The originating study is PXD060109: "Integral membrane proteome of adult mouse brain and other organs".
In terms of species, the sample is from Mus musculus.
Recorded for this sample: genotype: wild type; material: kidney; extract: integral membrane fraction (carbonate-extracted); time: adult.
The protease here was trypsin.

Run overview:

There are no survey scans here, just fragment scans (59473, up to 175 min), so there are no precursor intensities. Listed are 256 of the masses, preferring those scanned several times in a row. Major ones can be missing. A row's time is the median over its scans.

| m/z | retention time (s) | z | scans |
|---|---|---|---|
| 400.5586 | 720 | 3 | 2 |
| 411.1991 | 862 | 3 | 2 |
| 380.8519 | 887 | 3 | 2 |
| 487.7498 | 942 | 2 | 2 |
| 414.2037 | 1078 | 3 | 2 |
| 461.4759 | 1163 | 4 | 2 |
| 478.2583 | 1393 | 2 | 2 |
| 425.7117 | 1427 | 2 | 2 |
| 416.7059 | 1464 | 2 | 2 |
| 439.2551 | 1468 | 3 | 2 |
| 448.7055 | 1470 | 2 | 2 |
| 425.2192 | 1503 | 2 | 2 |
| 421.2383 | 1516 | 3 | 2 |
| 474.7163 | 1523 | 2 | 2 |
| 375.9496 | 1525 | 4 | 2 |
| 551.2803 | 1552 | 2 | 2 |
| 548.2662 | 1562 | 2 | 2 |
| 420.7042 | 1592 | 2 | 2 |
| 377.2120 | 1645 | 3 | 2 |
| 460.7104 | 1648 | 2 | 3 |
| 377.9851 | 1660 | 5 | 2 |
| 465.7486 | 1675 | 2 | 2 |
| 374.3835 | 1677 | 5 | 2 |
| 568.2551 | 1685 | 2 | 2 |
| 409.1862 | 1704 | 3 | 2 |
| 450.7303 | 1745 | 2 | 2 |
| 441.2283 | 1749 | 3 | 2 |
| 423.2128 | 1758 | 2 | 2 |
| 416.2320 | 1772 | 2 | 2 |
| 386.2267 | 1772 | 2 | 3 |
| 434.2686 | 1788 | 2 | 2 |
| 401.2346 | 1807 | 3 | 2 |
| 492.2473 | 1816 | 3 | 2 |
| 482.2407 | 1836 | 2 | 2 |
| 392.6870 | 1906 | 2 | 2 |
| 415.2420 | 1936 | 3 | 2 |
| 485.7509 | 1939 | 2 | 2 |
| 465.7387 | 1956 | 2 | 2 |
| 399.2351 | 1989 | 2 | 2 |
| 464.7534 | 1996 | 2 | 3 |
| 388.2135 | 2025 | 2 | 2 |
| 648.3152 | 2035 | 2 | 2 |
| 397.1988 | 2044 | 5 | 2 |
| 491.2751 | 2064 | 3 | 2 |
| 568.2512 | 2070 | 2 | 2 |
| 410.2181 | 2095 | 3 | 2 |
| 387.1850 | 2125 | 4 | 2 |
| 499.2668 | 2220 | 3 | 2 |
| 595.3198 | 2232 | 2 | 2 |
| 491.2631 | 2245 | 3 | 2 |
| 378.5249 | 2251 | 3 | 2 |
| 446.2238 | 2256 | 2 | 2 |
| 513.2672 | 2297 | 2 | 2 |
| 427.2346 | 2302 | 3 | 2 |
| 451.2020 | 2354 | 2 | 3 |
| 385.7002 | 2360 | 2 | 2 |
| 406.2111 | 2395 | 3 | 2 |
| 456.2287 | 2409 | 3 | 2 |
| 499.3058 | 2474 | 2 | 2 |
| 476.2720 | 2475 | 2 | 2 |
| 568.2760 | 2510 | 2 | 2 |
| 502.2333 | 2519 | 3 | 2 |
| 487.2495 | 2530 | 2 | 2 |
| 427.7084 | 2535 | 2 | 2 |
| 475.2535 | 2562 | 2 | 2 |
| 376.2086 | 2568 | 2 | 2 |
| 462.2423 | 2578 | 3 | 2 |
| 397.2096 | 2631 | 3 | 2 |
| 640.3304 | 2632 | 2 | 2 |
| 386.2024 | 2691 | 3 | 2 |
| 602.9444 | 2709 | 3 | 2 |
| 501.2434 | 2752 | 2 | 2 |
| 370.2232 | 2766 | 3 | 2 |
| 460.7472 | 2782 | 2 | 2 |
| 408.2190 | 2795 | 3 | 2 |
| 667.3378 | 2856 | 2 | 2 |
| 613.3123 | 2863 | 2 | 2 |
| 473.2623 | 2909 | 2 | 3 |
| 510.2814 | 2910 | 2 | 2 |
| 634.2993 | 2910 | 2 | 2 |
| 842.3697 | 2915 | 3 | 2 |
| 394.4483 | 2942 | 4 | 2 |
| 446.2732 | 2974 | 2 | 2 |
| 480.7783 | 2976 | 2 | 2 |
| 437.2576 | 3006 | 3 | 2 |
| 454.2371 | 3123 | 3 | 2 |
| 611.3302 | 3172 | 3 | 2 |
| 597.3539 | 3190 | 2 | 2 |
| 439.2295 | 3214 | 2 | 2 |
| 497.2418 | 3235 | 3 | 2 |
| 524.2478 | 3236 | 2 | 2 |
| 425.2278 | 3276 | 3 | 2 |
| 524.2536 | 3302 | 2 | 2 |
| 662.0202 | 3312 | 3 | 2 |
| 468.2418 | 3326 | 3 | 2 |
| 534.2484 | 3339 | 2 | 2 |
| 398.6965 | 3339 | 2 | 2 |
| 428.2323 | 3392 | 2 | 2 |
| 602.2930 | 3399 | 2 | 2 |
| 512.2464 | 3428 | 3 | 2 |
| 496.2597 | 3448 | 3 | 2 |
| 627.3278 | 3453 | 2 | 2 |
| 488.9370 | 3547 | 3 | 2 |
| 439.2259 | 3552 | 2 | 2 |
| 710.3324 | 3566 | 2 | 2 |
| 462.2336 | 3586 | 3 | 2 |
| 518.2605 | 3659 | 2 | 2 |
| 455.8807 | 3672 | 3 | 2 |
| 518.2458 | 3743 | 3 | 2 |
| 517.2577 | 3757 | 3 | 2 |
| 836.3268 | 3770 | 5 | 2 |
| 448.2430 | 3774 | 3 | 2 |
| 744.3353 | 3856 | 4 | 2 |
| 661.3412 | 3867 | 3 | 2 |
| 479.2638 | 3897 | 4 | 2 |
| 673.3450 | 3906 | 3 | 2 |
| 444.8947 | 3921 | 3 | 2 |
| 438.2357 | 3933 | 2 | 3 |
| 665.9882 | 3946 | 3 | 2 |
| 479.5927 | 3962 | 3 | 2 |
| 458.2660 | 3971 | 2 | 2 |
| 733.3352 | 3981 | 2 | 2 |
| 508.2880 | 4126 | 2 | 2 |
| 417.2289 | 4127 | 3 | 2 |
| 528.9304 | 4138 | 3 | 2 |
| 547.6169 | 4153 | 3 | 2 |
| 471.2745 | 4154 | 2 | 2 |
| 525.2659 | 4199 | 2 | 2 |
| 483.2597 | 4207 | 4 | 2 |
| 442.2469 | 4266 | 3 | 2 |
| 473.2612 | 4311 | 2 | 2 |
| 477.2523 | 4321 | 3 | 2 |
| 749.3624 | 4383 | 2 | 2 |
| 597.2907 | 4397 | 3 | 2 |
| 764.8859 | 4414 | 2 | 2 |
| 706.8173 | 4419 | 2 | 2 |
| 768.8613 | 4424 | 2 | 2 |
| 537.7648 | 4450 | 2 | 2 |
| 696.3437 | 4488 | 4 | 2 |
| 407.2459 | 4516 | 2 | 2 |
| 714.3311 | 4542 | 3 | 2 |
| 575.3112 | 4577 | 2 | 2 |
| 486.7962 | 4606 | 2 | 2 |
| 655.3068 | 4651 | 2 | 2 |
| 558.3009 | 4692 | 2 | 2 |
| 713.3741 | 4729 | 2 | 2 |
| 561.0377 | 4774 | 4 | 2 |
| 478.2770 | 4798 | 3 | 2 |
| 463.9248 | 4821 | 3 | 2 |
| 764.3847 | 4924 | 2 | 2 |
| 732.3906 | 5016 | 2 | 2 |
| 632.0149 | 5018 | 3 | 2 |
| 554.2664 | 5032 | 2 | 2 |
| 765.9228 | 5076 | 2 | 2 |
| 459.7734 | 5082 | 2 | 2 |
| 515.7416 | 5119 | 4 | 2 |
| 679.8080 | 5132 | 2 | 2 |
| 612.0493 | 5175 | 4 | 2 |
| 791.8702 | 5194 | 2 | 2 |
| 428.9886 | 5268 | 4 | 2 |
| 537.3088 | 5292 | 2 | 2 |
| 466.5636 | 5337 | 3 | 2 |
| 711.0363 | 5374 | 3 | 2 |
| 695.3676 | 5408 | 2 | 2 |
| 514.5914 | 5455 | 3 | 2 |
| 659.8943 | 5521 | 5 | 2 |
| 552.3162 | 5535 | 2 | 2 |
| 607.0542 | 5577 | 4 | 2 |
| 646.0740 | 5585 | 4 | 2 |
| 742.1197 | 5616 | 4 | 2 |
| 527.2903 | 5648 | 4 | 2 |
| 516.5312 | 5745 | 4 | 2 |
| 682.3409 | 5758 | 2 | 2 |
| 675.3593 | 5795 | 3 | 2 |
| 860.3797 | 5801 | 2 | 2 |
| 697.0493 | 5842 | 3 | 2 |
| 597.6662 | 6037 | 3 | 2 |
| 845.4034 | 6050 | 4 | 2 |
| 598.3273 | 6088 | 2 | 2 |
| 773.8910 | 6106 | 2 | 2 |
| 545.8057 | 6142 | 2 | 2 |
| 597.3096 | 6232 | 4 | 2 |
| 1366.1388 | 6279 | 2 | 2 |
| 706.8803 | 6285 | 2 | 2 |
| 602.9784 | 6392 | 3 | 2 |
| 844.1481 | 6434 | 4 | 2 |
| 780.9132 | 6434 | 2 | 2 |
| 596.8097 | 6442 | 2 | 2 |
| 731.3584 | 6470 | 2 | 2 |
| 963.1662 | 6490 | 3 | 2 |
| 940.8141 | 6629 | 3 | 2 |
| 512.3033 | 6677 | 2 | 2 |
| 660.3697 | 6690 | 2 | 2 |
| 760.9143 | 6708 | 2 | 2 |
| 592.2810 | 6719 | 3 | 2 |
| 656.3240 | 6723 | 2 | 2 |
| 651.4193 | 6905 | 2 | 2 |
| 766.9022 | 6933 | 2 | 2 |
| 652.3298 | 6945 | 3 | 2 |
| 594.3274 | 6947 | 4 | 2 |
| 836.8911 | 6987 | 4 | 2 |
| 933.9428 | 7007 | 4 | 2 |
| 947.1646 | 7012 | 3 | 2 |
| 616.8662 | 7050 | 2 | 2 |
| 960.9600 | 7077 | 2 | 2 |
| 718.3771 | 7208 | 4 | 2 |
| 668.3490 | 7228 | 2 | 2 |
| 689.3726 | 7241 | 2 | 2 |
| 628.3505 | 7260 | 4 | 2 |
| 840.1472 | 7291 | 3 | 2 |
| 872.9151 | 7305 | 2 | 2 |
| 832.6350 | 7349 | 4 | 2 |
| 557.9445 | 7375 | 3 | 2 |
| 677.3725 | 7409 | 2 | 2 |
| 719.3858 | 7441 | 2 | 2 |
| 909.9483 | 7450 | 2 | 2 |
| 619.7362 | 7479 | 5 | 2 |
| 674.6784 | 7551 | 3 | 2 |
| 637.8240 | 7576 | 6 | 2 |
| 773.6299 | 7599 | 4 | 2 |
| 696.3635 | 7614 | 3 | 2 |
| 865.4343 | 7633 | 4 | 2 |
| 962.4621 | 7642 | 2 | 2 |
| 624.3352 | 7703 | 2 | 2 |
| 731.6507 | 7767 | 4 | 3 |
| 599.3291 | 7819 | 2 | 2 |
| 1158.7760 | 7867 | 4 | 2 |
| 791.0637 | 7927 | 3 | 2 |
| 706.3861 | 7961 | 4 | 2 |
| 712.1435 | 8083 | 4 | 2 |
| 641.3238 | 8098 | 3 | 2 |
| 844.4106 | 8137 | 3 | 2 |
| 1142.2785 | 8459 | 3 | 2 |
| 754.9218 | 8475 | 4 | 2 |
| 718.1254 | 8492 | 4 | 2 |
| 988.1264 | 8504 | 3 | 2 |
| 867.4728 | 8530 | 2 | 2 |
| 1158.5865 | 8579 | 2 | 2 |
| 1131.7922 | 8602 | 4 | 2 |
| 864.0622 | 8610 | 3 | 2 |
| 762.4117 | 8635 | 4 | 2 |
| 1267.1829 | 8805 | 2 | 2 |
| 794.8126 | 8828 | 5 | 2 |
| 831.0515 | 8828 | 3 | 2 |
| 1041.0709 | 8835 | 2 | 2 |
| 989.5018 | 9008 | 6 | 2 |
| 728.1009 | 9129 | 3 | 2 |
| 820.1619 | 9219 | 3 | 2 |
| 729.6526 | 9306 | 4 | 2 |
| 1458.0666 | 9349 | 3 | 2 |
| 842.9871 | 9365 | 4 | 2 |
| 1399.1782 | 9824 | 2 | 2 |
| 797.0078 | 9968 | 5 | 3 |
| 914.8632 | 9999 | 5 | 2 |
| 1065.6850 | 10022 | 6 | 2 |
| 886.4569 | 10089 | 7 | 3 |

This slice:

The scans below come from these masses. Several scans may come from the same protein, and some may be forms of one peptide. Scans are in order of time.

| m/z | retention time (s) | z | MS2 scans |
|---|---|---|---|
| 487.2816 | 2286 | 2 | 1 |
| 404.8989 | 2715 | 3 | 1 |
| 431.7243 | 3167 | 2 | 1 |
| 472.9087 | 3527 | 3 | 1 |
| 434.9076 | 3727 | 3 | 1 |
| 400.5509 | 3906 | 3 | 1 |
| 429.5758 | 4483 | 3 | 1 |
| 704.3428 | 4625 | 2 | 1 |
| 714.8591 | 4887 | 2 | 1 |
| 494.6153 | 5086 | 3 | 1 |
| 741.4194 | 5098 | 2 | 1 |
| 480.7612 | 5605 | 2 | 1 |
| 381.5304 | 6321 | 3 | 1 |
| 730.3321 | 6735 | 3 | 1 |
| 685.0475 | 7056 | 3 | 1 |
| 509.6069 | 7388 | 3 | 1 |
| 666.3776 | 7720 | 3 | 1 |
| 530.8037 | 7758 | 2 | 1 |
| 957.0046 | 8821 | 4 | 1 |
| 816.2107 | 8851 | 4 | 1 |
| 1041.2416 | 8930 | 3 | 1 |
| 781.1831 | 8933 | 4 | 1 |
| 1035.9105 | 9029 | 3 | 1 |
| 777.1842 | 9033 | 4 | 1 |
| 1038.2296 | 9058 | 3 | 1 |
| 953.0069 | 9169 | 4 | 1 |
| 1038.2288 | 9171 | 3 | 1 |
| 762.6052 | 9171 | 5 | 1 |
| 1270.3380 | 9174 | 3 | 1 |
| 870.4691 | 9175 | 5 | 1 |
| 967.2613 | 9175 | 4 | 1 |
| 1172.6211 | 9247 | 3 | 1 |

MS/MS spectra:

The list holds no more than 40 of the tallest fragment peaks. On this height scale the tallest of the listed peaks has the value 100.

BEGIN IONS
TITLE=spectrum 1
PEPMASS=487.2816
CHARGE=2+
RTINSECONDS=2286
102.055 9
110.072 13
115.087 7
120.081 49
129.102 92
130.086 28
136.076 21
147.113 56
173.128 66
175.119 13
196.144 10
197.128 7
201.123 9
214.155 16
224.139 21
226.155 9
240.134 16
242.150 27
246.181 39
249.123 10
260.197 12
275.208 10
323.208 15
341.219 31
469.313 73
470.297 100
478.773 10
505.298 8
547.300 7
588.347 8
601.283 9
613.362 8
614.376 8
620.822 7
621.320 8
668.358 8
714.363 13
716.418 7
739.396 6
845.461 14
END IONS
Potential peptides:
1. KEEDVIIK - 99%
Protein: Solute carrier family 22 (organic cation transporter), member 26 (Slc22a26, Q91WJ2)
Identified fragments:
- 102.055: immonium E
- 129.102: y1-H2O
- 130.086: y1-NH3
- 147.113: y1
- 240.134: b2-H2O
- 260.197: y2
- 478.773: p-NH3++
- 601.283: b5
- 714.363: b6
- 716.418: y6
- 845.461: y7

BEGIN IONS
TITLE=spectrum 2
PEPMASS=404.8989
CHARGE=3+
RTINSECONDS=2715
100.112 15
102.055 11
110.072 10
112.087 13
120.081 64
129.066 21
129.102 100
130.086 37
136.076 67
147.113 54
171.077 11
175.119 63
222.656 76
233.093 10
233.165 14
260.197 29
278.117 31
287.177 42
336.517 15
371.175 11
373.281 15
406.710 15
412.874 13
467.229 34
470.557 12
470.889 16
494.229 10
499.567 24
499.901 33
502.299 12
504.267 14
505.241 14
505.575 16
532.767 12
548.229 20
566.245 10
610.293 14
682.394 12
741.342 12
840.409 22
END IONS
Relative to scan 1, the neutral mass is about 239.13 Da heavier. The peaks in common include scan 1's y1 and y2. Moved by the same mass: that scan's b5 to 840.409 (b7 here).
Potential peptides:
1. (-17.03)-QKKEEDVIIK - 90%
Protein: Solute carrier family 22 (organic cation transporter), member 26 (Slc22a26, Q91WJ2)
Identified fragments:
- 102.055: immonium E
- 129.102: y1-H2O
- 130.086: y1-NH3
- 147.113: y1
- 260.197: y2
- 371.175: b6++
- 373.281: y3
- 741.342: b6
- 840.409: b7

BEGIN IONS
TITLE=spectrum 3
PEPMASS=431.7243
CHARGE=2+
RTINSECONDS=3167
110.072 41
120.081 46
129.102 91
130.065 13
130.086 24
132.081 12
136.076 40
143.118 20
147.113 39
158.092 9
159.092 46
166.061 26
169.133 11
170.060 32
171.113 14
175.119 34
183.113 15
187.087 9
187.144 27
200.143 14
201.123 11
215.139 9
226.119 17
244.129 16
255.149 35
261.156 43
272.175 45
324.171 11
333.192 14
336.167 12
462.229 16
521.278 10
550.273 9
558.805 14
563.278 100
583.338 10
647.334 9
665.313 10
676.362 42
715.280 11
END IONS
Potential peptides:
1. WLTESAR - 99%
Protein: Solute carrier family 22 (organic cation transporter), member 26 (Slc22a26, Q91WJ2)
Identified fragments:
- 158.092: y1-NH3
- 159.092: immonium W
- 175.119: y1
- 272.175: a2
- 333.192: y3
- 462.229: y4
- 563.278: y5
- 676.362: y6

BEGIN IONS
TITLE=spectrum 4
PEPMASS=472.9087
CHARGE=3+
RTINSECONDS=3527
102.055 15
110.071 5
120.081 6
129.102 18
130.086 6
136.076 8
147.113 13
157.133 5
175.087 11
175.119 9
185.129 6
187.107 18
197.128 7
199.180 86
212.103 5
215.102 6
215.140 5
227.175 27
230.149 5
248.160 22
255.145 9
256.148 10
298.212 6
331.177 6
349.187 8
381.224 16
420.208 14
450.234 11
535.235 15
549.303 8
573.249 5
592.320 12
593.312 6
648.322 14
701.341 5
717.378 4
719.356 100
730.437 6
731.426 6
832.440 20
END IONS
Potential peptides:
1. ELRPNEEVTW(+15.99)K - 40%
Protein: NADH dehydrogenase [ubiquinone] 1 beta subcomplex subunit 1 (Ndufb1, P0DN34), if the peptide is right
Identified fragments:
- 102.055: a1
- 129.102: y1-H2O
- 130.086: y1-NH3
- 147.113: y1
- 215.140: a2
- 331.177: y2-H2O
- 349.187: y2
- 381.224: b3-H2O
- 450.234: y3
- 549.303: y4
- 592.320: b5-H2O
- 593.312: b5-NH3

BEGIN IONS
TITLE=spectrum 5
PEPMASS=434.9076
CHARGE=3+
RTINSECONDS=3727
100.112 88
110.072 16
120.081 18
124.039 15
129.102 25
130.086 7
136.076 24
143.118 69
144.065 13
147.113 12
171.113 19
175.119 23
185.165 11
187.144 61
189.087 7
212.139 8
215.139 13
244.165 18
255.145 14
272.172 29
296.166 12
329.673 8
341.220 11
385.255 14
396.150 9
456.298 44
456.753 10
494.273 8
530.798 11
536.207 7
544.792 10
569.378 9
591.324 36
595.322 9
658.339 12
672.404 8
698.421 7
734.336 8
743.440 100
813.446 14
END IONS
Potential peptides:
1. TIM(+15.99)KDEIAIPR - 99%
Protein: Solute carrier family 22 (organic cation transporter), member 26 (Slc22a26, Q91WJ2)
Identified fragments:
- 175.119: y1
- 187.144: a2
- 215.139: b2
- 255.145: y2-NH3
- 272.172: y2
- 385.255: y3
- 456.298: y4
- 544.792: y9++
- 569.378: y5
- 698.421: y6
- 734.336: b6
- 813.446: y7

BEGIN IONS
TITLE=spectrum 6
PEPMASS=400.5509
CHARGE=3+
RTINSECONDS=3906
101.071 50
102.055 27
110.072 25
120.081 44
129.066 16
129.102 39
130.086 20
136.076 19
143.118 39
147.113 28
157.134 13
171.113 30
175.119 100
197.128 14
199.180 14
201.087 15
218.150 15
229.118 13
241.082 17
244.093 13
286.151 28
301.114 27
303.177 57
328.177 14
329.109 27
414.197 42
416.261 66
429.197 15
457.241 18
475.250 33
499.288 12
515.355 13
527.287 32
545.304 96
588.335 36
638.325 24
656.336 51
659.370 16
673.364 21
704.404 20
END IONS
Potential peptides:
1. LDQGLQELQR - 99%
Protein: Solute carrier family 22 member 12 (Slc22a12, Q8CFZ5)
Identified fragments:
- 101.071: immonium Q
- 102.055: immonium E
- 143.118: internal GL-CO
- 171.113: internal GL
- 175.119: y1
- 229.118: b2
- 244.093: internal DQ
- 286.151: y2-NH3
- 301.114: internal DQG
- 303.177: y2
- 328.177: y5-H2O++
- 414.197: b4
- 416.261: y3
- 499.288: a5
- 527.287: b5
- 545.304: y4
- 656.336: y5-NH3
- 673.364: y5

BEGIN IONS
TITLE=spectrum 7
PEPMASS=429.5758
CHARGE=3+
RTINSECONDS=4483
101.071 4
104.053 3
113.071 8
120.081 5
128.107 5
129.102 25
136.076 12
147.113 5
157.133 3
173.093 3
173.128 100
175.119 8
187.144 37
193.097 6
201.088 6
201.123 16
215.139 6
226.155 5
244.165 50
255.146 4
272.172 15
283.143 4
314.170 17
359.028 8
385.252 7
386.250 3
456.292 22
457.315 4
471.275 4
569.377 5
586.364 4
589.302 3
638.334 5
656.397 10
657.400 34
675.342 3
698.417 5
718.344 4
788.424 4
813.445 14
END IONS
Compared with scan 5, this peptide measures about 16.00 Da lighter. The peaks in common include that scan's b2, y1, y2, y3, y4, y5, y6 and y7. Moved by the same mass: that scan's b6 to 718.344.
Potential peptides:
1. TIMKDEIAIPR - 99%
Protein: Solute carrier family 22 (organic cation transporter), member 26 (Slc22a26, Q91WJ2)
Identified fragments:
- 104.053: immonium M
- 175.119: y1
- 187.144: a2
- 215.139: b2
- 255.146: y2-NH3
- 272.172: y2
- 314.170: internal EIA
- 385.252: y3
- 456.292: y4
- 471.275: y8++
- 569.377: y5
- 589.302: b5
- 698.417: y6
- 718.344: b6
- 813.445: y7

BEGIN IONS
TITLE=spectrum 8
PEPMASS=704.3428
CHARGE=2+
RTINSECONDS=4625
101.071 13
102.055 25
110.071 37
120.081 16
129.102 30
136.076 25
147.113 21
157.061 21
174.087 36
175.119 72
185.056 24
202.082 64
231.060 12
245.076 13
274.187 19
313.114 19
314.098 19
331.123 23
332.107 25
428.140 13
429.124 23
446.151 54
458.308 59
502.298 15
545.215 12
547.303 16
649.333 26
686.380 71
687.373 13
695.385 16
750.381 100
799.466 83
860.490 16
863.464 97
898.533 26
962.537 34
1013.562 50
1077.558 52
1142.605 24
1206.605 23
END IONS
Potential peptides:
1. NSEDVLTM(+15.99)EVVR - 99%
Protein: Solute carrier family 22 (organic cation transporter), member 26 (Slc22a26, Q91WJ2)
Identified fragments:
- 102.055: immonium E
- 174.087: a2
- 175.119: y1
- 185.056: b2-NH3
- 202.082: b2
- 245.076: internal ED
- 274.187: y2
- 313.114: b3-H2O
- 314.098: b3-NH3
- 331.123: b3
- 332.107: internal SED
- 428.140: b4-H2O
- 429.124: b4-NH3
- 446.151: b4
- 502.298: y4
- 545.215: b5
- 649.333: y5
- 686.380: y6-CH4SO
- 750.381: y6
- 799.466: y7-CH4SO
- 863.464: y7
- 898.533: y8-CH4SO
- 962.537: y8
- 1013.562: y9-CH4SO
- 1077.558: y9
- 1142.605: y10-CH4SO
- 1206.605: y10

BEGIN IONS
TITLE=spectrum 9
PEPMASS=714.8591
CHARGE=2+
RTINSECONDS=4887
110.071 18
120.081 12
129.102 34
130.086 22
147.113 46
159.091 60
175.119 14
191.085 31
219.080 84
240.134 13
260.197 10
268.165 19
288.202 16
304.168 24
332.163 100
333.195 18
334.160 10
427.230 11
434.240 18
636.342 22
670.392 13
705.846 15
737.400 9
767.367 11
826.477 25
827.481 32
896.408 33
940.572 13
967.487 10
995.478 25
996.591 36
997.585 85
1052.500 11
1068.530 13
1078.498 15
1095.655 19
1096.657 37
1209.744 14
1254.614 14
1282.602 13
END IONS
Potential peptides:
1. (+27.99)-ELRPNEEVTWK - 45%
Protein: NADH dehydrogenase [ubiquinone] 1 beta subcomplex subunit 1 (Ndufb1, P0DN34), if the peptide is right
Identified fragments:
- 129.102: y1-H2O
- 130.086: y1-NH3
- 147.113: y1
- 159.091: immonium W
- 333.195: y2
- 427.230: b3
- 434.240: y3
- 636.342: y10++
- 705.846: p-H2O++
- 767.367: b6
- 896.408: b7
- 967.487: a8
- 995.478: b8
- 1254.614: a10
- 1282.602: b10

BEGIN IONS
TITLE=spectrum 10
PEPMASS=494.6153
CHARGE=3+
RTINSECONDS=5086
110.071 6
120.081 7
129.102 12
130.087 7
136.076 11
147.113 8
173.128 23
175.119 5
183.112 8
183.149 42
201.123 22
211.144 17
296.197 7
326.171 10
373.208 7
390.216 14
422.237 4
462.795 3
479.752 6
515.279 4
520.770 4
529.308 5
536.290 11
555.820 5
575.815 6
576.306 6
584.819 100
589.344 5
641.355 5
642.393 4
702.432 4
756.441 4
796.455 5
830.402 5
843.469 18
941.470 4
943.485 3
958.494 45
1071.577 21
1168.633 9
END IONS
Potential peptides:
1. ISIPLDSNLRPEK - 99%
Protein: Solute carrier family 22 (organic cation transporter), member 26 (Slc22a26, Q91WJ2)
Identified fragments:
- 129.102: y1-H2O
- 130.087: y1-NH3
- 147.113: y1
- 173.128: a2
- 183.112: b2-H2O
- 183.149: internal IP-CO
- 201.123: b2
- 211.144: internal IP
- 296.197: b3-H2O
- 326.171: internal PLD
- 373.208: y3
- 390.216: y10+++
- 422.237: y7++
- 479.752: y8++
- 529.308: y4
- 536.290: y9++
- 575.815: y10-H2O++
- 576.306: y10-NH3++
- 584.819: y10++
- 641.355: y11++
- 642.393: y5
- 756.441: y6
- 843.469: y7
- 941.470: y8-NH3
- 958.494: y8
- 1071.577: y9
- 1168.633: y10

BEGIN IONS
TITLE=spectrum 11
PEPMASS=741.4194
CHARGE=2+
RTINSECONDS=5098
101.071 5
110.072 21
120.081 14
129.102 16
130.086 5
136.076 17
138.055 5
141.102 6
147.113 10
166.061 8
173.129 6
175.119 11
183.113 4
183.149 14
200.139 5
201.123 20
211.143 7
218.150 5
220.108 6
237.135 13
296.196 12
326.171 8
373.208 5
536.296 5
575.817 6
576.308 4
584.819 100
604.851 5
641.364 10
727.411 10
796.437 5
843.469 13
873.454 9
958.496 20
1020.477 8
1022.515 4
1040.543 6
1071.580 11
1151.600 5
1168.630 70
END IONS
The same neutral mass as scan 10, at another charge and at about the same time. Shared peaks include that scan's y3, y7, y8, y9, y9++, y10, y10++ and y11++.
Potential peptides:
1. ISIPLDSNLRPEK - 99%
Protein: Solute carrier family 22 (organic cation transporter), member 26 (Slc22a26, Q91WJ2)
Identified fragments:
- 129.102: y1-H2O
- 130.086: y1-NH3
- 147.113: y1
- 173.129: a2
- 183.113: b2-H2O
- 183.149: internal IP-CO
- 201.123: b2
- 211.143: internal IP
- 296.196: b3-H2O
- 326.171: internal PLD
- 373.208: y3
- 536.296: y9++
- 575.817: y10-H2O++
- 576.308: y10-NH3++
- 584.819: y10++
- 641.364: y11++
- 843.469: y7
- 958.496: y8
- 1071.580: y9
- 1151.600: y10-NH3
- 1168.630: y10

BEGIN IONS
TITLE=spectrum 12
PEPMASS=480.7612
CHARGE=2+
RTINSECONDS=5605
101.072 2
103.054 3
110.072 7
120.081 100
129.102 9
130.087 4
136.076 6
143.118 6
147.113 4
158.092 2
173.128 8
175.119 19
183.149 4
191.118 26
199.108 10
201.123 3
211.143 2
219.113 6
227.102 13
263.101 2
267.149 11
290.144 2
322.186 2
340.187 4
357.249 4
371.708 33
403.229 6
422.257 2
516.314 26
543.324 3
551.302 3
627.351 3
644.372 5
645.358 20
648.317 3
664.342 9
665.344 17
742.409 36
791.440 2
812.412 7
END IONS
Potential peptides:
1. AFPELLDR - 99%
Protein: Solute carrier family 22 member 12 (Slc22a12, Q8CFZ5)
Identified fragments:
- 120.081: immonium F
- 158.092: y1-NH3
- 175.119: y1
- 191.118: a2
- 199.108: internal PE-CO
- 219.113: b2
- 227.102: internal PE
- 290.144: y2
- 340.187: internal PEL
- 371.708: y6++
- 403.229: y3
- 516.314: y4
- 627.351: y5-H2O
- 645.358: y5
- 742.409: y6

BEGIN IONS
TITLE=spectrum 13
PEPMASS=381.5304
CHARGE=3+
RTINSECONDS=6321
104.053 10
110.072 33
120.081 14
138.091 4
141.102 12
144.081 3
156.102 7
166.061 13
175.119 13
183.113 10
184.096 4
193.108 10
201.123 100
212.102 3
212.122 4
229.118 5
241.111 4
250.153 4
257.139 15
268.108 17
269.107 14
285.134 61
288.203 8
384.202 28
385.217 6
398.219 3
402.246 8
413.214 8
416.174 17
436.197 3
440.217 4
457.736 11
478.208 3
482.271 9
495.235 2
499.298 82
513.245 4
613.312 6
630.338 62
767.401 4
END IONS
Potential peptides:
1. DLFHMPNLR - 99%
Protein: Solute carrier family 22 (organic cation transporter), member 26 (Slc22a26, Q91WJ2)
Identified fragments:
- 104.053: immonium M
- 110.072: immonium H
- 120.081: immonium F
- 175.119: y1
- 201.123: a2
- 212.102: internal PN
- 229.118: b2
- 241.111: internal HM-CO
- 250.153: y4++
- 257.139: internal FH-CO
- 269.107: internal HM
- 285.134: internal FH
- 288.203: y2
- 384.202: y6++
- 385.217: y3-NH3
- 398.219: internal LFH
- 402.246: y3
- 416.174: internal FHM
- 457.736: y7++
- 482.271: y4-NH3
- 495.235: b4-H2O
- 499.298: y4
- 513.245: b4
- 613.312: y5-NH3
- 630.338: y5
- 767.401: y6

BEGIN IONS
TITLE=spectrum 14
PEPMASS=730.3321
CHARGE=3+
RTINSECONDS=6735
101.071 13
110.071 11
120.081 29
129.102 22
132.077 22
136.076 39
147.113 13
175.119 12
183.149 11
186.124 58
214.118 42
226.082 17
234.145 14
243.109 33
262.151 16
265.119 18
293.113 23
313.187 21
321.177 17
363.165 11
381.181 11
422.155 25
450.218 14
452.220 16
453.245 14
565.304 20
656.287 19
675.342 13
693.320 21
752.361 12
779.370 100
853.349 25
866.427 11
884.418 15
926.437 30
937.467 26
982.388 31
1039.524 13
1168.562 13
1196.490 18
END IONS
Potential peptides:
1. NQPLPDSIQDVEC(+57.02)GWESSK - 99%
Protein: Solute carrier family 22 (organic cation transporter), member 26 (Slc22a26, Q91WJ2)
Identified fragments:
- 101.071: immonium Q
- 129.102: y1-H2O
- 147.113: y1
- 226.082: b2-NH3
- 234.145: y2
- 243.109: b2
- 321.177: y3
- 450.218: y4
- 453.245: b4
- 656.287: internal PDSIQD
- 693.320: y6
- 752.361: b7
- 853.349: y7
- 982.388: y8
- 1196.490: y10

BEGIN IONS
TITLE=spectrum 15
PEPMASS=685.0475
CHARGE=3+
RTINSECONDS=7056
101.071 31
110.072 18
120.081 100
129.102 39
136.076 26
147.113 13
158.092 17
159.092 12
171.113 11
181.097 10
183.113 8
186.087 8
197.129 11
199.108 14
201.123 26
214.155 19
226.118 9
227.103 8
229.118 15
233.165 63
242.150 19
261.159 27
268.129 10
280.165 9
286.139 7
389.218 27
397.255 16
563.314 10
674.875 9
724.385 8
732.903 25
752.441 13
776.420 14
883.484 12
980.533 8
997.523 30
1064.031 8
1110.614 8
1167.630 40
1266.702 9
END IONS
Potential peptides:
1. FLQISPTVGINMNLQHLK - 99%
Protein: Solute carrier family 22 (organic cation transporter), member 26 (Slc22a26, Q91WJ2)
Identified fragments:
- 101.071: immonium Q
- 110.072: immonium H
- 120.081: immonium F
- 129.102: y1-H2O
- 147.113: y1
- 171.113: internal GI
- 181.097: internal PT-H2O
- 183.113: internal IS-H2O
- 199.108: internal PT
- 201.123: internal IS
- 214.155: internal LQ-CO
- 233.165: a2
- 242.150: internal LQ
- 261.159: b2
- 268.129: internal SPT-H2O
- 286.139: internal SPT
- 389.218: b3
- 397.255: y3
- 724.385: y13-NH3++
- 732.903: y13++
- 752.441: y6
- 776.420: y14++
- 883.484: y7
- 997.523: y8
- 1110.614: y9
- 1167.630: y10
- 1266.702: y11

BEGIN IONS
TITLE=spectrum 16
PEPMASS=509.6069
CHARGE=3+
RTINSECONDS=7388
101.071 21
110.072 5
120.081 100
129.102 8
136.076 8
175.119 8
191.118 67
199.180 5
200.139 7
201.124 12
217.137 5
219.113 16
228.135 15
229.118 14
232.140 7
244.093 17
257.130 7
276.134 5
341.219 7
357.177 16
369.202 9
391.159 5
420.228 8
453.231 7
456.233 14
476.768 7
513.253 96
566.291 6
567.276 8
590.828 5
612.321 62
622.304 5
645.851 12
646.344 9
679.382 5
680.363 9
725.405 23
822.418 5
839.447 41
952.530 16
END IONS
Potential peptides:
1. AFQDLLNLVGSHGR - 99%
Protein: Solute carrier family 22 (organic cation transporter), member 26 (Slc22a26, Q91WJ2)
Identified fragments:
- 101.071: immonium Q
- 110.072: immonium H
- 120.081: immonium F
- 175.119: y1
- 191.118: a2
- 200.139: internal LN-CO
- 201.124: internal DL-CO
- 219.113: b2
- 228.135: internal LN
- 229.118: internal DL
- 232.140: y2
- 244.093: internal QD
- 257.130: y5++
- 276.134: internal FQ
- 341.219: internal LLN
- 357.177: internal QDL
- 369.202: y3
- 391.159: internal FQD
- 420.228: y8++
- 456.233: y4
- 476.768: y9++
- 513.253: y5
- 590.828: y11++
- 612.321: y6
- 645.851: y12-H2O++
- 646.344: y12-NH3++
- 725.405: y7
- 822.418: y8-NH3
- 839.447: y8
- 952.530: y9

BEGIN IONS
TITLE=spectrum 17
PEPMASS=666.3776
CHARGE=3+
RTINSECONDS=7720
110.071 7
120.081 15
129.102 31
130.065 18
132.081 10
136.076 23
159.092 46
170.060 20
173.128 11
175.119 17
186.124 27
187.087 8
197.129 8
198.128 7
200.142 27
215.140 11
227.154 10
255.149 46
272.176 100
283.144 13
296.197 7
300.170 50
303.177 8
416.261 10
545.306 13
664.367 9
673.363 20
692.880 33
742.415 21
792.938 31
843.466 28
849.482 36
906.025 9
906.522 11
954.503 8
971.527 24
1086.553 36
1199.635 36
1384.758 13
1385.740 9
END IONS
Against scan 6, the neutral mass is about 797.48 Da heavier. The peaks in common include that scan's y1, y2, y3, y4 and y5.
Potential peptides:
1. WLITVGKLDQGLQELQR - 99%
Protein: Solute carrier family 22 member 12 (Slc22a12, Q8CFZ5)
Identified fragments:
- 159.092: immonium W
- 175.119: y1
- 186.124: internal GK
- 197.129: internal IT-H2O
- 215.140: internal IT
- 272.176: a2
- 300.170: b2
- 303.177: y2
- 416.261: y3
- 545.306: y4
- 664.367: y11++
- 673.363: y5
- 692.880: y12++
- 742.415: y13++
- 792.938: y14++
- 843.466: y7
- 849.482: y15++
- 906.025: y16++
- 906.522: y16++ iso1
- 954.503: y8-NH3
- 971.527: y8
- 1086.553: y9
- 1199.635: y10
- 1384.758: y12

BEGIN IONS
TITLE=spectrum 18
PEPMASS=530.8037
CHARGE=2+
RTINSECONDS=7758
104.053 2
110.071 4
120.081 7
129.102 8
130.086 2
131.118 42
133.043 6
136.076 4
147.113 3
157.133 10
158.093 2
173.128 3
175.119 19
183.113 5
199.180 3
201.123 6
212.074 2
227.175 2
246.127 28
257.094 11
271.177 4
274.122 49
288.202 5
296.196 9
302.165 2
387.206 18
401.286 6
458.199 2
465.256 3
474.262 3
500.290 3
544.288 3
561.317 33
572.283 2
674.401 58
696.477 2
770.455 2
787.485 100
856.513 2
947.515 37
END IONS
Potential peptides:
1. LC(+57.02)LLC(+57.02)LLR - 99%
Protein: Solute carrier family 22 (organic cation transporter), member 26 (Slc22a26, Q91WJ2)
Identified fragments:
- 133.043: immonium C(cam)
- 158.093: y1-NH3
- 175.119: y1
- 199.180: internal LL-CO
- 227.175: internal LL
- 246.127: a2
- 271.177: y2-NH3
- 274.122: b2
- 288.202: y2
- 387.206: b3
- 401.286: y3
- 474.262: y7++
- 500.290: b4
- 544.288: y4-NH3
- 561.317: y4
- 674.401: y5
- 770.455: y6-NH3
- 787.485: y6
- 947.515: y7

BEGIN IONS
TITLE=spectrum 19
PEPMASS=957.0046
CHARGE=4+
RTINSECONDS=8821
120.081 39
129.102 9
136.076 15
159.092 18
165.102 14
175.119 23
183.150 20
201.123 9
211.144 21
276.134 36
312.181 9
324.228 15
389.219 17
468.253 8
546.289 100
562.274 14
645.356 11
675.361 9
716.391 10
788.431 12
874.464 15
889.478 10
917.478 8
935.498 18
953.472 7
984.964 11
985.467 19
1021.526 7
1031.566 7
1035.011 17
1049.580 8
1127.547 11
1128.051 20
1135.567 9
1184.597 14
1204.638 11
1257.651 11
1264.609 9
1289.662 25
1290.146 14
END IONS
Potential peptides:
1. FQLFQTVALVTPILWVTTQNM(+15.99)LENFSAAVPHHR - 90%
Protein: Solute carrier family 22 member 12 (Slc22a12, Q8CFZ5)
Identified fragments:
- 120.081: immonium F
- 159.092: immonium W
- 175.119: y1
- 183.150: internal PI-CO
- 201.123: internal TV
- 211.144: internal PI
- 276.134: b2
- 312.181: y2
- 324.228: internal PIL
- 389.219: b3
- 546.289: y4
- 645.356: y5
- 716.391: y6
- 874.464: y8
- 917.478: b8-H2O
- 935.498: b8
- 984.964: y17++
- 985.467: y17++ iso1
- 1021.526: y9
- 1031.566: b9-NH3
- 1127.547: y19++
- 1128.051: y19++ iso1
- 1135.567: y10
- 1264.609: y11

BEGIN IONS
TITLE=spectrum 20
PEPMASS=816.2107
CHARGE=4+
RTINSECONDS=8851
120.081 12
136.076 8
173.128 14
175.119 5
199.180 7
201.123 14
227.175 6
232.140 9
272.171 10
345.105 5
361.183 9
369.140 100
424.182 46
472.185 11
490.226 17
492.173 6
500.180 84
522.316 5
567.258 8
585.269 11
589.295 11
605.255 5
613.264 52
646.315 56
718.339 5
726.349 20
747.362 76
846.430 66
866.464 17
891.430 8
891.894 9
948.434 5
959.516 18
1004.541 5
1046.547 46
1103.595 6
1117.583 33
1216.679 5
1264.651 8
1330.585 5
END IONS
Potential peptides:
1. RLC(+57.02)QVSFLVLPGLC(+57.02)ILSNILVPHGMGVLR - 60%
Protein: a variant or close relative of Solute carrier family 22 member 12 (Slc22a12, Q8CFZ5), if the peptide is right
Identified fragments:
- 120.081: immonium F
- 175.119: y1
- 866.464: y8
- 1004.541: b8
- 1103.595: b9
- 1216.679: b10

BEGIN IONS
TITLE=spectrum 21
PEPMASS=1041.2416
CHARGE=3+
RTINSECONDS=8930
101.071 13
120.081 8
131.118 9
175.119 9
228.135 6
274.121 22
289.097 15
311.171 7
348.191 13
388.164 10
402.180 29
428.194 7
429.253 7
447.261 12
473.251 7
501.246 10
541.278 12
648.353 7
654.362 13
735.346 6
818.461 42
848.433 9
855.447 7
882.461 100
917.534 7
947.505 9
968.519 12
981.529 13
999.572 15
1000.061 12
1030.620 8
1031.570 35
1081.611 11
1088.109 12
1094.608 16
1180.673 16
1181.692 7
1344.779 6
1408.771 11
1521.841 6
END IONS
Potential peptides:
1. LC(+57.02)QVSFLVLPGLC(+57.02)ILSNILVPHGM(+15.99)GVLR - 99%
Protein: a variant or close relative of Solute carrier family 22 member 12 (Slc22a12, Q8CFZ5)
Identified fragments:
- 101.071: immonium Q
- 120.081: immonium F
- 175.119: y1
- 228.135: internal QV
- 274.121: b2
- 289.097: internal C(+57.02)Q
- 348.191: internal SFL
- 388.164: internal C(+57.02)QV
- 402.180: b3
- 428.194: internal PGLC(+57.02)
- 447.261: internal VSFL
- 473.251: a4
- 501.246: b4
- 541.278: internal PGLC(+57.02)I
- 648.353: y6
- 654.362: internal PGLC(+57.02)IL
- 735.346: b6
- 818.461: y8-CH4SO
- 848.433: b7
- 882.461: y8
- 917.534: y9-CH4SO
- 947.505: b8
- 981.529: y9
- 999.572: y19-CH4SO++
- 1030.620: y10-CH4SO
- 1031.570: y19++
- 1088.109: y20++
- 1094.608: y10
- 1344.779: y13-CH4SO
- 1408.771: y13
- 1521.841: y14

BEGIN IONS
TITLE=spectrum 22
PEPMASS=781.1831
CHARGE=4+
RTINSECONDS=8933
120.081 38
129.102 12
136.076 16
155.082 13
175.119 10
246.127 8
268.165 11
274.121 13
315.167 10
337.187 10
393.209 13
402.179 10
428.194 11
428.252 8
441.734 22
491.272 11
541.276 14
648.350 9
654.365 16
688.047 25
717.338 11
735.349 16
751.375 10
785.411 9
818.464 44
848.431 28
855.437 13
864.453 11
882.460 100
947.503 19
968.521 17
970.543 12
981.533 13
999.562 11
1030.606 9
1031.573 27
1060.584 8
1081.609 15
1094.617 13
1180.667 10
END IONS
Same neutral mass as scan 21, at another charge and at about the same time. Recurring here: scan 21's b7, b8, y1, y6, y8, y9, y10 and y19++.
Potential peptides:
1. LC(+57.02)QVSFLVLPGLC(+57.02)ILSNILVPHGM(+15.99)GVLR - 90%
Protein: a variant or close relative of Solute carrier family 22 member 12 (Slc22a12, Q8CFZ5)
Identified fragments:
- 120.081: immonium F
- 155.082: internal PG
- 175.119: y1
- 246.127: a2
- 268.165: internal LPG
- 274.121: b2
- 315.167: internal QVS
- 393.209: y7++
- 402.179: b3
- 428.194: internal PGLC(+57.02)
- 428.252: internal ILSN
- 441.734: y8++
- 491.272: y9++
- 648.350: y6
- 654.365: internal PGLC(+57.02)IL
- 688.047: y19+++
- 717.338: b6-H2O
- 735.349: b6
- 785.411: y7
- 818.464: y8-CH4SO
- 848.431: b7
- 882.460: y8
- 947.503: b8
- 981.533: y9
- 1031.573: y19++
- 1060.584: b9
- 1094.617: y10

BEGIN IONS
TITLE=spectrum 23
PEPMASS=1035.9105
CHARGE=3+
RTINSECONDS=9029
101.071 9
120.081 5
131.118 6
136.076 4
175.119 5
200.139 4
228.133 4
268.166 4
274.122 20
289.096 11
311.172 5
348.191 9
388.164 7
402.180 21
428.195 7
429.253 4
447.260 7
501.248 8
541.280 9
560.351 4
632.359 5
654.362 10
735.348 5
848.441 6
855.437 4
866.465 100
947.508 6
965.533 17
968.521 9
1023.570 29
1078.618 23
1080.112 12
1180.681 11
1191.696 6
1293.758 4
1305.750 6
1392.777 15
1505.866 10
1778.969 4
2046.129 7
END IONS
Against scan 21, this peptide measures about 15.99 Da lighter. The peaks in common include that scan's b2, b3, b4, b6, b7, b8 and y1. Moved by the same mass: that scan's y6 to 632.359, y8 to 866.465, y9 to 965.533, y10 to 1078.618, y13 to 1392.777.
Potential peptides:
1. LC(+57.02)QVSFLVLPGLC(+57.02)ILSNILVPHGMGVLR - 99%
Protein: a variant or close relative of Solute carrier family 22 member 12 (Slc22a12, Q8CFZ5)
Identified fragments:
- 101.071: immonium Q
- 120.081: immonium F
- 175.119: y1
- 200.139: internal QV-CO
- 228.133: internal QV
- 268.166: internal LPG
- 274.122: b2
- 289.096: internal C(+57.02)Q
- 348.191: internal SFL
- 388.164: internal C(+57.02)QV
- 402.180: b3
- 428.195: internal PGLC(+57.02)
- 447.260: internal VSFL
- 501.248: b4
- 541.280: internal PGLC(+57.02)I
- 632.359: y6
- 654.362: internal PGLC(+57.02)IL
- 735.348: b6
- 848.441: b7
- 866.465: y8
- 947.508: b8
- 965.533: y9
- 1023.570: y19++
- 1078.618: y10
- 1080.112: y20++
- 1191.696: y11
- 1305.750: y12
- 1392.777: y13
- 1505.866: y14
- 1778.969: y16
- 2046.129: y19

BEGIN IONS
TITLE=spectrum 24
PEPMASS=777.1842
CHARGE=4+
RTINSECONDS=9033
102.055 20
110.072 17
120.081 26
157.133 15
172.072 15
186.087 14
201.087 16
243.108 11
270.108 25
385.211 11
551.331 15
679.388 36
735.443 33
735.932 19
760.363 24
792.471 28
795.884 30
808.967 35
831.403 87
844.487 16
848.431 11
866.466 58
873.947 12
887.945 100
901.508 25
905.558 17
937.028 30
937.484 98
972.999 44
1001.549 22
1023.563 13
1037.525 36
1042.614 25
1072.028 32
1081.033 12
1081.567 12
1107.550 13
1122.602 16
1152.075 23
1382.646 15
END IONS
The same neutral mass as scan 23, at another charge and at about the same time. Shared peaks include that scan's b7, y8 and y19++.
Potential peptides:
1. LC(+57.02)QVSFLVLPGLC(+57.02)ILSNILVPHGMGVLR - 60%
Protein: a variant or close relative of Solute carrier family 22 member 12 (Slc22a12, Q8CFZ5), if the peptide is right
Identified fragments:
- 110.072: immonium H
- 120.081: immonium F
- 385.211: y7++
- 831.403: b7-NH3
- 848.431: b7
- 866.466: y8
- 1023.563: y19++

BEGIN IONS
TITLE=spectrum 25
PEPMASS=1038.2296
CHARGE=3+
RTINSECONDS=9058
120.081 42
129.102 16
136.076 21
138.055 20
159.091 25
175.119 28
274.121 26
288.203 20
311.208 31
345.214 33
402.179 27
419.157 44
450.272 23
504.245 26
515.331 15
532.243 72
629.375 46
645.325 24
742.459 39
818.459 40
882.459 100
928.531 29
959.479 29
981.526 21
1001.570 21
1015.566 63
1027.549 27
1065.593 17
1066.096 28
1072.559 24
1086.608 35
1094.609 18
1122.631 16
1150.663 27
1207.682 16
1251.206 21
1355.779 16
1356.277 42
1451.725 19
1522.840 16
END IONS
Potential peptides:
1. LC(+57.02)QVSFLVLPGLC(+47.98)ILSNILVPHGM(+15.99)GVLR - 25%
Protein: a variant or close relative of Solute carrier family 22 member 12 (Slc22a12, Q8CFZ5), if the peptide is right
Identified fragments:
- 120.081: immonium F
- 175.119: y1
- 274.121: b2
- 288.203: y2
- 402.179: b3
- 419.157: internal PGLC(+47.98)
- 532.243: internal PGLC(+47.98)I
- 645.325: internal PGLC(+47.98)IL
- 818.459: y8-CH4SO
- 882.459: y8
- 981.526: y9
- 1094.609: y10

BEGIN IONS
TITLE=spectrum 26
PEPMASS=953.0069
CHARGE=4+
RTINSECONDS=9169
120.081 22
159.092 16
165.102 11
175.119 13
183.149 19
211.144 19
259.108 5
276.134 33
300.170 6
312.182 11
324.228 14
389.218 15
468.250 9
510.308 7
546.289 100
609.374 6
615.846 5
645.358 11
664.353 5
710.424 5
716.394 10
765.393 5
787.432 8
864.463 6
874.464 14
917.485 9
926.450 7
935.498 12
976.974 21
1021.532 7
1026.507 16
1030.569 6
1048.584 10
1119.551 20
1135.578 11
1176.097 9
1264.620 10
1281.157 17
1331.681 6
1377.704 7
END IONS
Against scan 19, this peptide measures about 15.99 Da lighter. The peaks in common include scan 19's y2, y4, y5, y6, y8, y9, y10 and y11. Moved by the same mass, divided by the ion's charge: scan 19's y17++ to 976.974, y19++ to 1119.551.
Potential peptides:
1. FQLFQTVALVTPILWVTTQNMLENFSAAVPHHR - 99%
Protein: Solute carrier family 22 member 12 (Slc22a12, Q8CFZ5)
Identified fragments:
- 120.081: immonium F
- 159.092: immonium W
- 175.119: y1
- 183.149: internal PI-CO
- 211.144: internal PI
- 259.108: b2-NH3
- 276.134: b2
- 300.170: internal LW
- 312.182: y2
- 324.228: internal PIL
- 389.218: b3
- 510.308: internal PILW
- 546.289: y4
- 609.374: internal PILWV
- 645.358: y5
- 710.424: internal PILWVT
- 716.394: y6
- 765.393: b6
- 787.432: y7
- 864.463: b7
- 874.464: y8
- 917.485: b8-H2O
- 926.450: y16++
- 935.498: b8
- 976.974: y17++
- 1021.532: y9
- 1026.507: y18++
- 1030.569: b9-H2O
- 1048.584: b9
- 1119.551: y19++
- 1135.578: y10
- 1176.097: y20++
- 1264.620: y11
- 1281.157: y22++
- 1331.681: y23++
- 1377.704: y12

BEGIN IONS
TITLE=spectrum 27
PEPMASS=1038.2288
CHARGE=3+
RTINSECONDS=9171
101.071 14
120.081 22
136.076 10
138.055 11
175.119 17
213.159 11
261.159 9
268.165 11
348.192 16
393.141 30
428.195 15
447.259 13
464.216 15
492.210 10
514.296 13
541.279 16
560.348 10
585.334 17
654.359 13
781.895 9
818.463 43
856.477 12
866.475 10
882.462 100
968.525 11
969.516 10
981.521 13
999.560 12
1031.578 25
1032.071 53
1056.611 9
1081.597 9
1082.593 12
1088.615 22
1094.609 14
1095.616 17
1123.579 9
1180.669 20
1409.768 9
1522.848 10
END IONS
Potential peptides:
1. LC(+47.98)QVSFLVLPGLC(+57.02)ILSNILVPHGM(+15.99)GVLR - 30%
2. LC(+47.98)QVSFLVLPGLC(+57.02)ILSNILVP(+15.99)HGMGVLR - 5%
Protein: a variant or close relative of Solute carrier family 22 member 12 (Slc22a12, Q8CFZ5), if the peptide is right
Identified fragments for the leading candidate:
- 101.071: immonium Q
- 120.081: immonium F
- 175.119: y1
- 268.165: internal LPG
- 348.192: internal SFL
- 393.141: b3
- 428.195: internal PGLC(+57.02)
- 447.259: internal VSFL
- 464.216: a4
- 492.210: b4
- 541.279: internal PGLC(+57.02)I
- 654.359: internal PGLC(+57.02)IL
- 818.463: y8-CH4SO
- 882.462: y8
- 981.521: y9
- 999.560: y19-CH4SO++
- 1031.578: y19++
- 1032.071: y19++ iso1
- 1094.609: y10
- 1095.616: y10 iso1

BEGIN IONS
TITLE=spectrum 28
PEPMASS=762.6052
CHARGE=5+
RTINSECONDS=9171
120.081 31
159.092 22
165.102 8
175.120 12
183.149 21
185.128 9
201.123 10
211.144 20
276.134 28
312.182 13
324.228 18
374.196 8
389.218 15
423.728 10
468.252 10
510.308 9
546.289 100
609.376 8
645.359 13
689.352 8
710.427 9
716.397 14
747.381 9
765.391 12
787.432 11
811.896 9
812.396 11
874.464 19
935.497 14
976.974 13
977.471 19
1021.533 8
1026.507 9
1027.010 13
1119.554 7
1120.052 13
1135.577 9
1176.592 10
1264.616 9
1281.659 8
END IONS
The same neutral mass as scan 26, at another charge and at about the same time. Shared peaks include that scan's y7, y8, y9, y10, y11, y17++, y18++ and y19++.
Potential peptides:
1. FQLFQTVALVTPILWVTTQNMLENFSAAVPHHR - 99%
Protein: Solute carrier family 22 member 12 (Slc22a12, Q8CFZ5)
Identified fragments:
- 120.081: immonium F
- 159.092: immonium W
- 175.120: y1
- 183.149: internal PI-CO
- 185.128: internal AL
- 201.123: internal TV
- 211.144: internal PI
- 276.134: b2
- 324.228: internal PIL
- 389.218: b3
- 510.308: internal PILW
- 546.289: y4
- 609.376: internal PILWV
- 645.359: y5
- 689.352: y12++
- 710.427: internal PILWVT
- 716.397: y6
- 747.381: b6-H2O
- 765.391: b6
- 787.432: y7
- 811.896: y14++
- 812.396: y14++ iso1
- 874.464: y8
- 935.497: b8
- 976.974: y17++
- 977.471: y17++ iso1
- 1021.533: y9
- 1026.507: y18++
- 1027.010: y18++ iso1
- 1119.554: y19++
- 1120.052: y19++ iso1
- 1135.577: y10
- 1264.616: y11

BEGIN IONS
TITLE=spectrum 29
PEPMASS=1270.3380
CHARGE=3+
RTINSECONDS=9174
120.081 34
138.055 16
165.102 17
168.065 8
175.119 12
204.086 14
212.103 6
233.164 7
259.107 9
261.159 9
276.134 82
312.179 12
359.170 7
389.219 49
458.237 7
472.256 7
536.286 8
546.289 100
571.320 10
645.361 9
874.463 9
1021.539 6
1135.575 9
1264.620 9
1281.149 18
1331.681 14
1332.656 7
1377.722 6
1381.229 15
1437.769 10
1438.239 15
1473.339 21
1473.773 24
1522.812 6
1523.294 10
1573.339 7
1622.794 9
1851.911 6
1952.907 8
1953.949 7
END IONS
Same neutral mass as scan 28, in a different charge state and at about the same time. Recurring here: scan 28's b3, y1, y4, y5, y8, y9, y10 and y11.
Potential peptides:
1. FQLFQTVALVTPILWVTTQNMLENFSAAVPHHR - 99%
Protein: Solute carrier family 22 member 12 (Slc22a12, Q8CFZ5)
Identified fragments:
- 120.081: immonium F
- 175.119: y1
- 233.164: internal LF-CO
- 259.107: b2-NH3
- 261.159: internal LF
- 276.134: b2
- 312.179: y2
- 389.219: b3
- 536.286: b4
- 546.289: y4
- 645.361: y5
- 874.463: y8
- 1021.539: y9
- 1135.575: y10
- 1264.620: y11
- 1281.149: y22++
- 1331.681: y23++
- 1377.722: y12
- 1381.229: y24++
- 1437.769: y25++
- 1522.812: y27++
- 1573.339: y28++
- 1622.794: y14
- 1851.911: y16
- 1952.907: y17

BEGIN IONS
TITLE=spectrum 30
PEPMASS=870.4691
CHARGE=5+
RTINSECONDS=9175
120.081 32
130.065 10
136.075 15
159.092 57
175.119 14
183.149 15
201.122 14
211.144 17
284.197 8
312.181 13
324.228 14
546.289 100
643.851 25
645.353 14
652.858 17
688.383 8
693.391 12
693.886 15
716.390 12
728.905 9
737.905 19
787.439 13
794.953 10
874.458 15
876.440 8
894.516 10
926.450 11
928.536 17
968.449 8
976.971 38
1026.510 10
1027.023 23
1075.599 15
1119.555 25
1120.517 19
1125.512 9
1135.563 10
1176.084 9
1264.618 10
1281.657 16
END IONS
Relative to scan 26, this peptide measures about 539.31 Da heavier. The peaks in common include that scan's y8, y10, y11, y16++, y17++, y18++, y19++ and y20++. Moved by the same mass: that scan's b3 to 928.536 (b9 here).
Potential peptides:
1. VGGLGRFQLFQTVALVTPILWVTTQNMLENFSAAVPHHR - 99%
Protein: Solute carrier family 22 member 12 (Slc22a12, Q8CFZ5)
Identified fragments:
- 120.081: immonium F
- 159.092: immonium W
- 175.119: y1
- 183.149: internal PI-CO
- 201.122: internal TV
- 211.144: internal PI
- 284.197: internal VAL
- 312.181: y2
- 324.228: internal PIL
- 546.289: y4
- 643.851: b12-H2O++
- 645.353: y5
- 652.858: b12++
- 693.391: b13-H2O++
- 693.886: b13-NH3++
- 716.390: y6
- 728.905: b14-H2O++
- 737.905: b14++
- 787.439: y7
- 874.458: y8
- 894.516: b17++
- 926.450: y16++
- 928.536: b9
- 968.449: y17-NH3++
- 976.971: y17++
- 1026.510: y18++
- 1075.599: b10
- 1119.555: y19++
- 1135.563: y10
- 1176.084: y20++
- 1264.618: y11

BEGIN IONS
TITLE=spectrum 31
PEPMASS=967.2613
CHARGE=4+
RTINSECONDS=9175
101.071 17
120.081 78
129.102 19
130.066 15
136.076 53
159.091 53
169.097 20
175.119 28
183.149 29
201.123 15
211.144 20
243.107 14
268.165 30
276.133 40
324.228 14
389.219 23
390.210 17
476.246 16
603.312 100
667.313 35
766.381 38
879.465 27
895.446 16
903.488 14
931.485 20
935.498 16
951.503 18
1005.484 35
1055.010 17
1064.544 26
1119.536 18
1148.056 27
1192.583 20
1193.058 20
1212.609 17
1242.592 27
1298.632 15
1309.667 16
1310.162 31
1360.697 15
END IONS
Potential peptides:
1. FQLFQTVALVTPILWVTTQNMLENFSAAVPH(+57.02)HR - 20%
2. FQLFQTVALVTPILWVTTQNMLENFSAAVPHH(+57.02)R - 20%
Protein: Solute carrier family 22 member 12 (Slc22a12, Q8CFZ5), if the peptide is right
Identified fragments for the leading candidate:
- 101.071: immonium Q
- 120.081: immonium F
- 159.091: immonium W
- 175.119: y1
- 183.149: internal PI-CO
- 201.123: internal TV
- 211.144: internal PI
- 243.107: internal QN
- 268.165: internal AVP
- 276.133: b2
- 324.228: internal PIL
- 389.219: b3
- 476.246: internal FQTV
- 603.312: y4
- 931.485: y8
- 935.498: b8
- 1005.484: y17++
- 1055.010: y18++
- 1148.056: y19++
- 1192.583: y10
- 1309.667: y22++
- 1310.162: y22++ iso1

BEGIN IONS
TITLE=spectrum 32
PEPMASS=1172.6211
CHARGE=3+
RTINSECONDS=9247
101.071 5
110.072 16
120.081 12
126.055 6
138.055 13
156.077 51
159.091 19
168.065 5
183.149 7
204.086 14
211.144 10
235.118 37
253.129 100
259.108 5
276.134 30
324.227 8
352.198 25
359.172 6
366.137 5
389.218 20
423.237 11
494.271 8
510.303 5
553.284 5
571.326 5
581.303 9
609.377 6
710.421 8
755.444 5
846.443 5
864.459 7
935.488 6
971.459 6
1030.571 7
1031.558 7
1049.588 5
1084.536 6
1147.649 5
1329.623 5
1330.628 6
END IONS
Relative to scan 28, the neutral mass is about 293.15 Da lighter. Shared peaks include that scan's b2 and b3. Moved by the same mass: that scan's y8 to 581.303 (y6 here), y11 to 971.459 (y9 here).
Potential peptides:
1. FQLFQTVALVTPILWVTTQNMLENFSAAVPH - 90%
Protein: Solute carrier family 22 member 12 (Slc22a12, Q8CFZ5)
Identified fragments:
- 101.071: immonium Q
- 110.072: immonium H
- 120.081: immonium F
- 156.077: y1
- 159.091: immonium W
- 183.149: internal PI-CO
- 211.144: internal PI
- 235.118: y2-H2O
- 253.129: y2
- 259.108: b2-NH3
- 276.134: b2
- 324.227: internal PIL
- 352.198: y3
- 359.172: internal NML
- 389.218: b3
- 423.237: y4
- 494.271: y5
- 510.303: internal PILW
- 581.303: y6
- 609.377: internal PILWV
- 710.421: internal PILWVT
- 846.443: b7-H2O
- 864.459: b7
- 971.459: y9
- 1030.571: b9-H2O
- 1031.558: b9-NH3
- 1084.536: y10
- 1147.649: b10
- 1329.623: y12
- 1330.628: y12 iso1

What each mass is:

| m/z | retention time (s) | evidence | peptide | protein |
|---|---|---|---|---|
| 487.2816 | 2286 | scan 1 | KEEDVIIK | Slc22a26 |
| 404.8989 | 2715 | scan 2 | (-17.03)-QKKEEDVIIK | Slc22a26 |
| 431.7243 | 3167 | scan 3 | WLTESAR | Slc22a26 |
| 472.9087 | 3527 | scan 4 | ELRPNEEVTW(+15.99)K (only a guess) | Ndufb1, if the peptide is right |
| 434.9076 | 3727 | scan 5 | TIM(+15.99)KDEIAIPR | Slc22a26 |
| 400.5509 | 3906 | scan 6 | LDQGLQELQR | Slc22a12 |
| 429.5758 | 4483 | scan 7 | TIMKDEIAIPR | Slc22a26 |
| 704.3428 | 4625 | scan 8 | NSEDVLTM(+15.99)EVVR | Slc22a26 |
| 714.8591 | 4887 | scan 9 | (+27.99)-ELRPNEEVTWK (only a guess) | Ndufb1, if the peptide is right |
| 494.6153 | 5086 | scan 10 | ISIPLDSNLRPEK | Slc22a26 |
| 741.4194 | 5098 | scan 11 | ISIPLDSNLRPEK | Slc22a26 |
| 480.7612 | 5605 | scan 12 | AFPELLDR | Slc22a12 |
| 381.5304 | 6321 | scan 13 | DLFHMPNLR | Slc22a26 |
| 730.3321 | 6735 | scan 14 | NQPLPDSIQDVEC(+57.02)GWESSK | Slc22a26 |
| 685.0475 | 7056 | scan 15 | FLQISPTVGINMNLQHLK | Slc22a26 |
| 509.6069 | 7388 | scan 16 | AFQDLLNLVGSHGR | Slc22a26 |
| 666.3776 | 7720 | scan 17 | WLITVGKLDQGLQELQR | Slc22a12 |
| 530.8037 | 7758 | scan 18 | LC(+57.02)LLC(+57.02)LLR | Slc22a26 |
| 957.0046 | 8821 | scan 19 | FQLFQTVALVTPILWVTTQNM(+15.99)LENFSAAVPHHR | Slc22a12 |
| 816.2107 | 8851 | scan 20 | RLC(+57.02)QVSFLVLPGLC(+57.02)ILSNILVPHGMGVLR (uncertain) | a variant or close relative of Slc22a12, if the peptide is right |
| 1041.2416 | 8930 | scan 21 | LC(+57.02)QVSFLVLPGLC(+57.02)ILSNILVPHGM(+15.99)GVLR | a variant or close relative of Slc22a12 |
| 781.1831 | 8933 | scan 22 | LC(+57.02)QVSFLVLPGLC(+57.02)ILSNILVPHGM(+15.99)GVLR | a variant or close relative of Slc22a12 |
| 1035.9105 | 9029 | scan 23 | LC(+57.02)QVSFLVLPGLC(+57.02)ILSNILVPHGMGVLR | a variant or close relative of Slc22a12 |
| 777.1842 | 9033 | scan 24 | LC(+57.02)QVSFLVLPGLC(+57.02)ILSNILVPHGMGVLR (uncertain) | a variant or close relative of Slc22a12, if the peptide is right |
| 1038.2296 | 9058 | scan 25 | LC(+57.02)QVSFLVLPGLC(+47.98)ILSNILVPHGM(+15.99)GVLR (only a guess) | a variant or close relative of Slc22a12, if the peptide is right |
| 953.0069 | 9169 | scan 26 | FQLFQTVALVTPILWVTTQNMLENFSAAVPHHR | Slc22a12 |
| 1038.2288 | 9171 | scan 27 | LC(+47.98)QVSFLVLPGLC(+57.02)ILSNILVPHGM(+15.99)GVLR (only a guess) | a variant or close relative of Slc22a12, if the peptide is right |
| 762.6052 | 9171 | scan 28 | FQLFQTVALVTPILWVTTQNMLENFSAAVPHHR | Slc22a12 |
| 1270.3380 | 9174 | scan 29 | FQLFQTVALVTPILWVTTQNMLENFSAAVPHHR | Slc22a12 |
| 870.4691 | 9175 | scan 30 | VGGLGRFQLFQTVALVTPILWVTTQNMLENFSAAVPHHR | Slc22a12 |
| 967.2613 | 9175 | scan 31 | FQLFQTVALVTPILWVTTQNMLENFSAAVPH(+57.02)HR (only a guess) | Slc22a12, if the peptide is right |
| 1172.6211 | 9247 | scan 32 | FQLFQTVALVTPILWVTTQNMLENFSAAVPH | Slc22a12 |

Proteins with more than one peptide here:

- Scans 1, 2, 3, 5, 7, 8, 10, 11, 13, 14, 15, 16 and 18: 11 peptides of Solute carrier family 22 (organic cation transporter), member 26 (Slc22a26, Q91WJ2). These scans cover residues 2-15, 75-87, 278-284, 310-332, 339-347, 350-375 and 520-548 of its 552 residues.
- Scans 6, 12, 17, 19, 21, 22, 23, 26, 28, 29, 30 and 32: 7 peptides of Solute carrier family 22 member 12 (Slc22a12, Q8CFZ5) or of its close relatives. Scans 20, 24, 25, 27 and 31 may belong here too.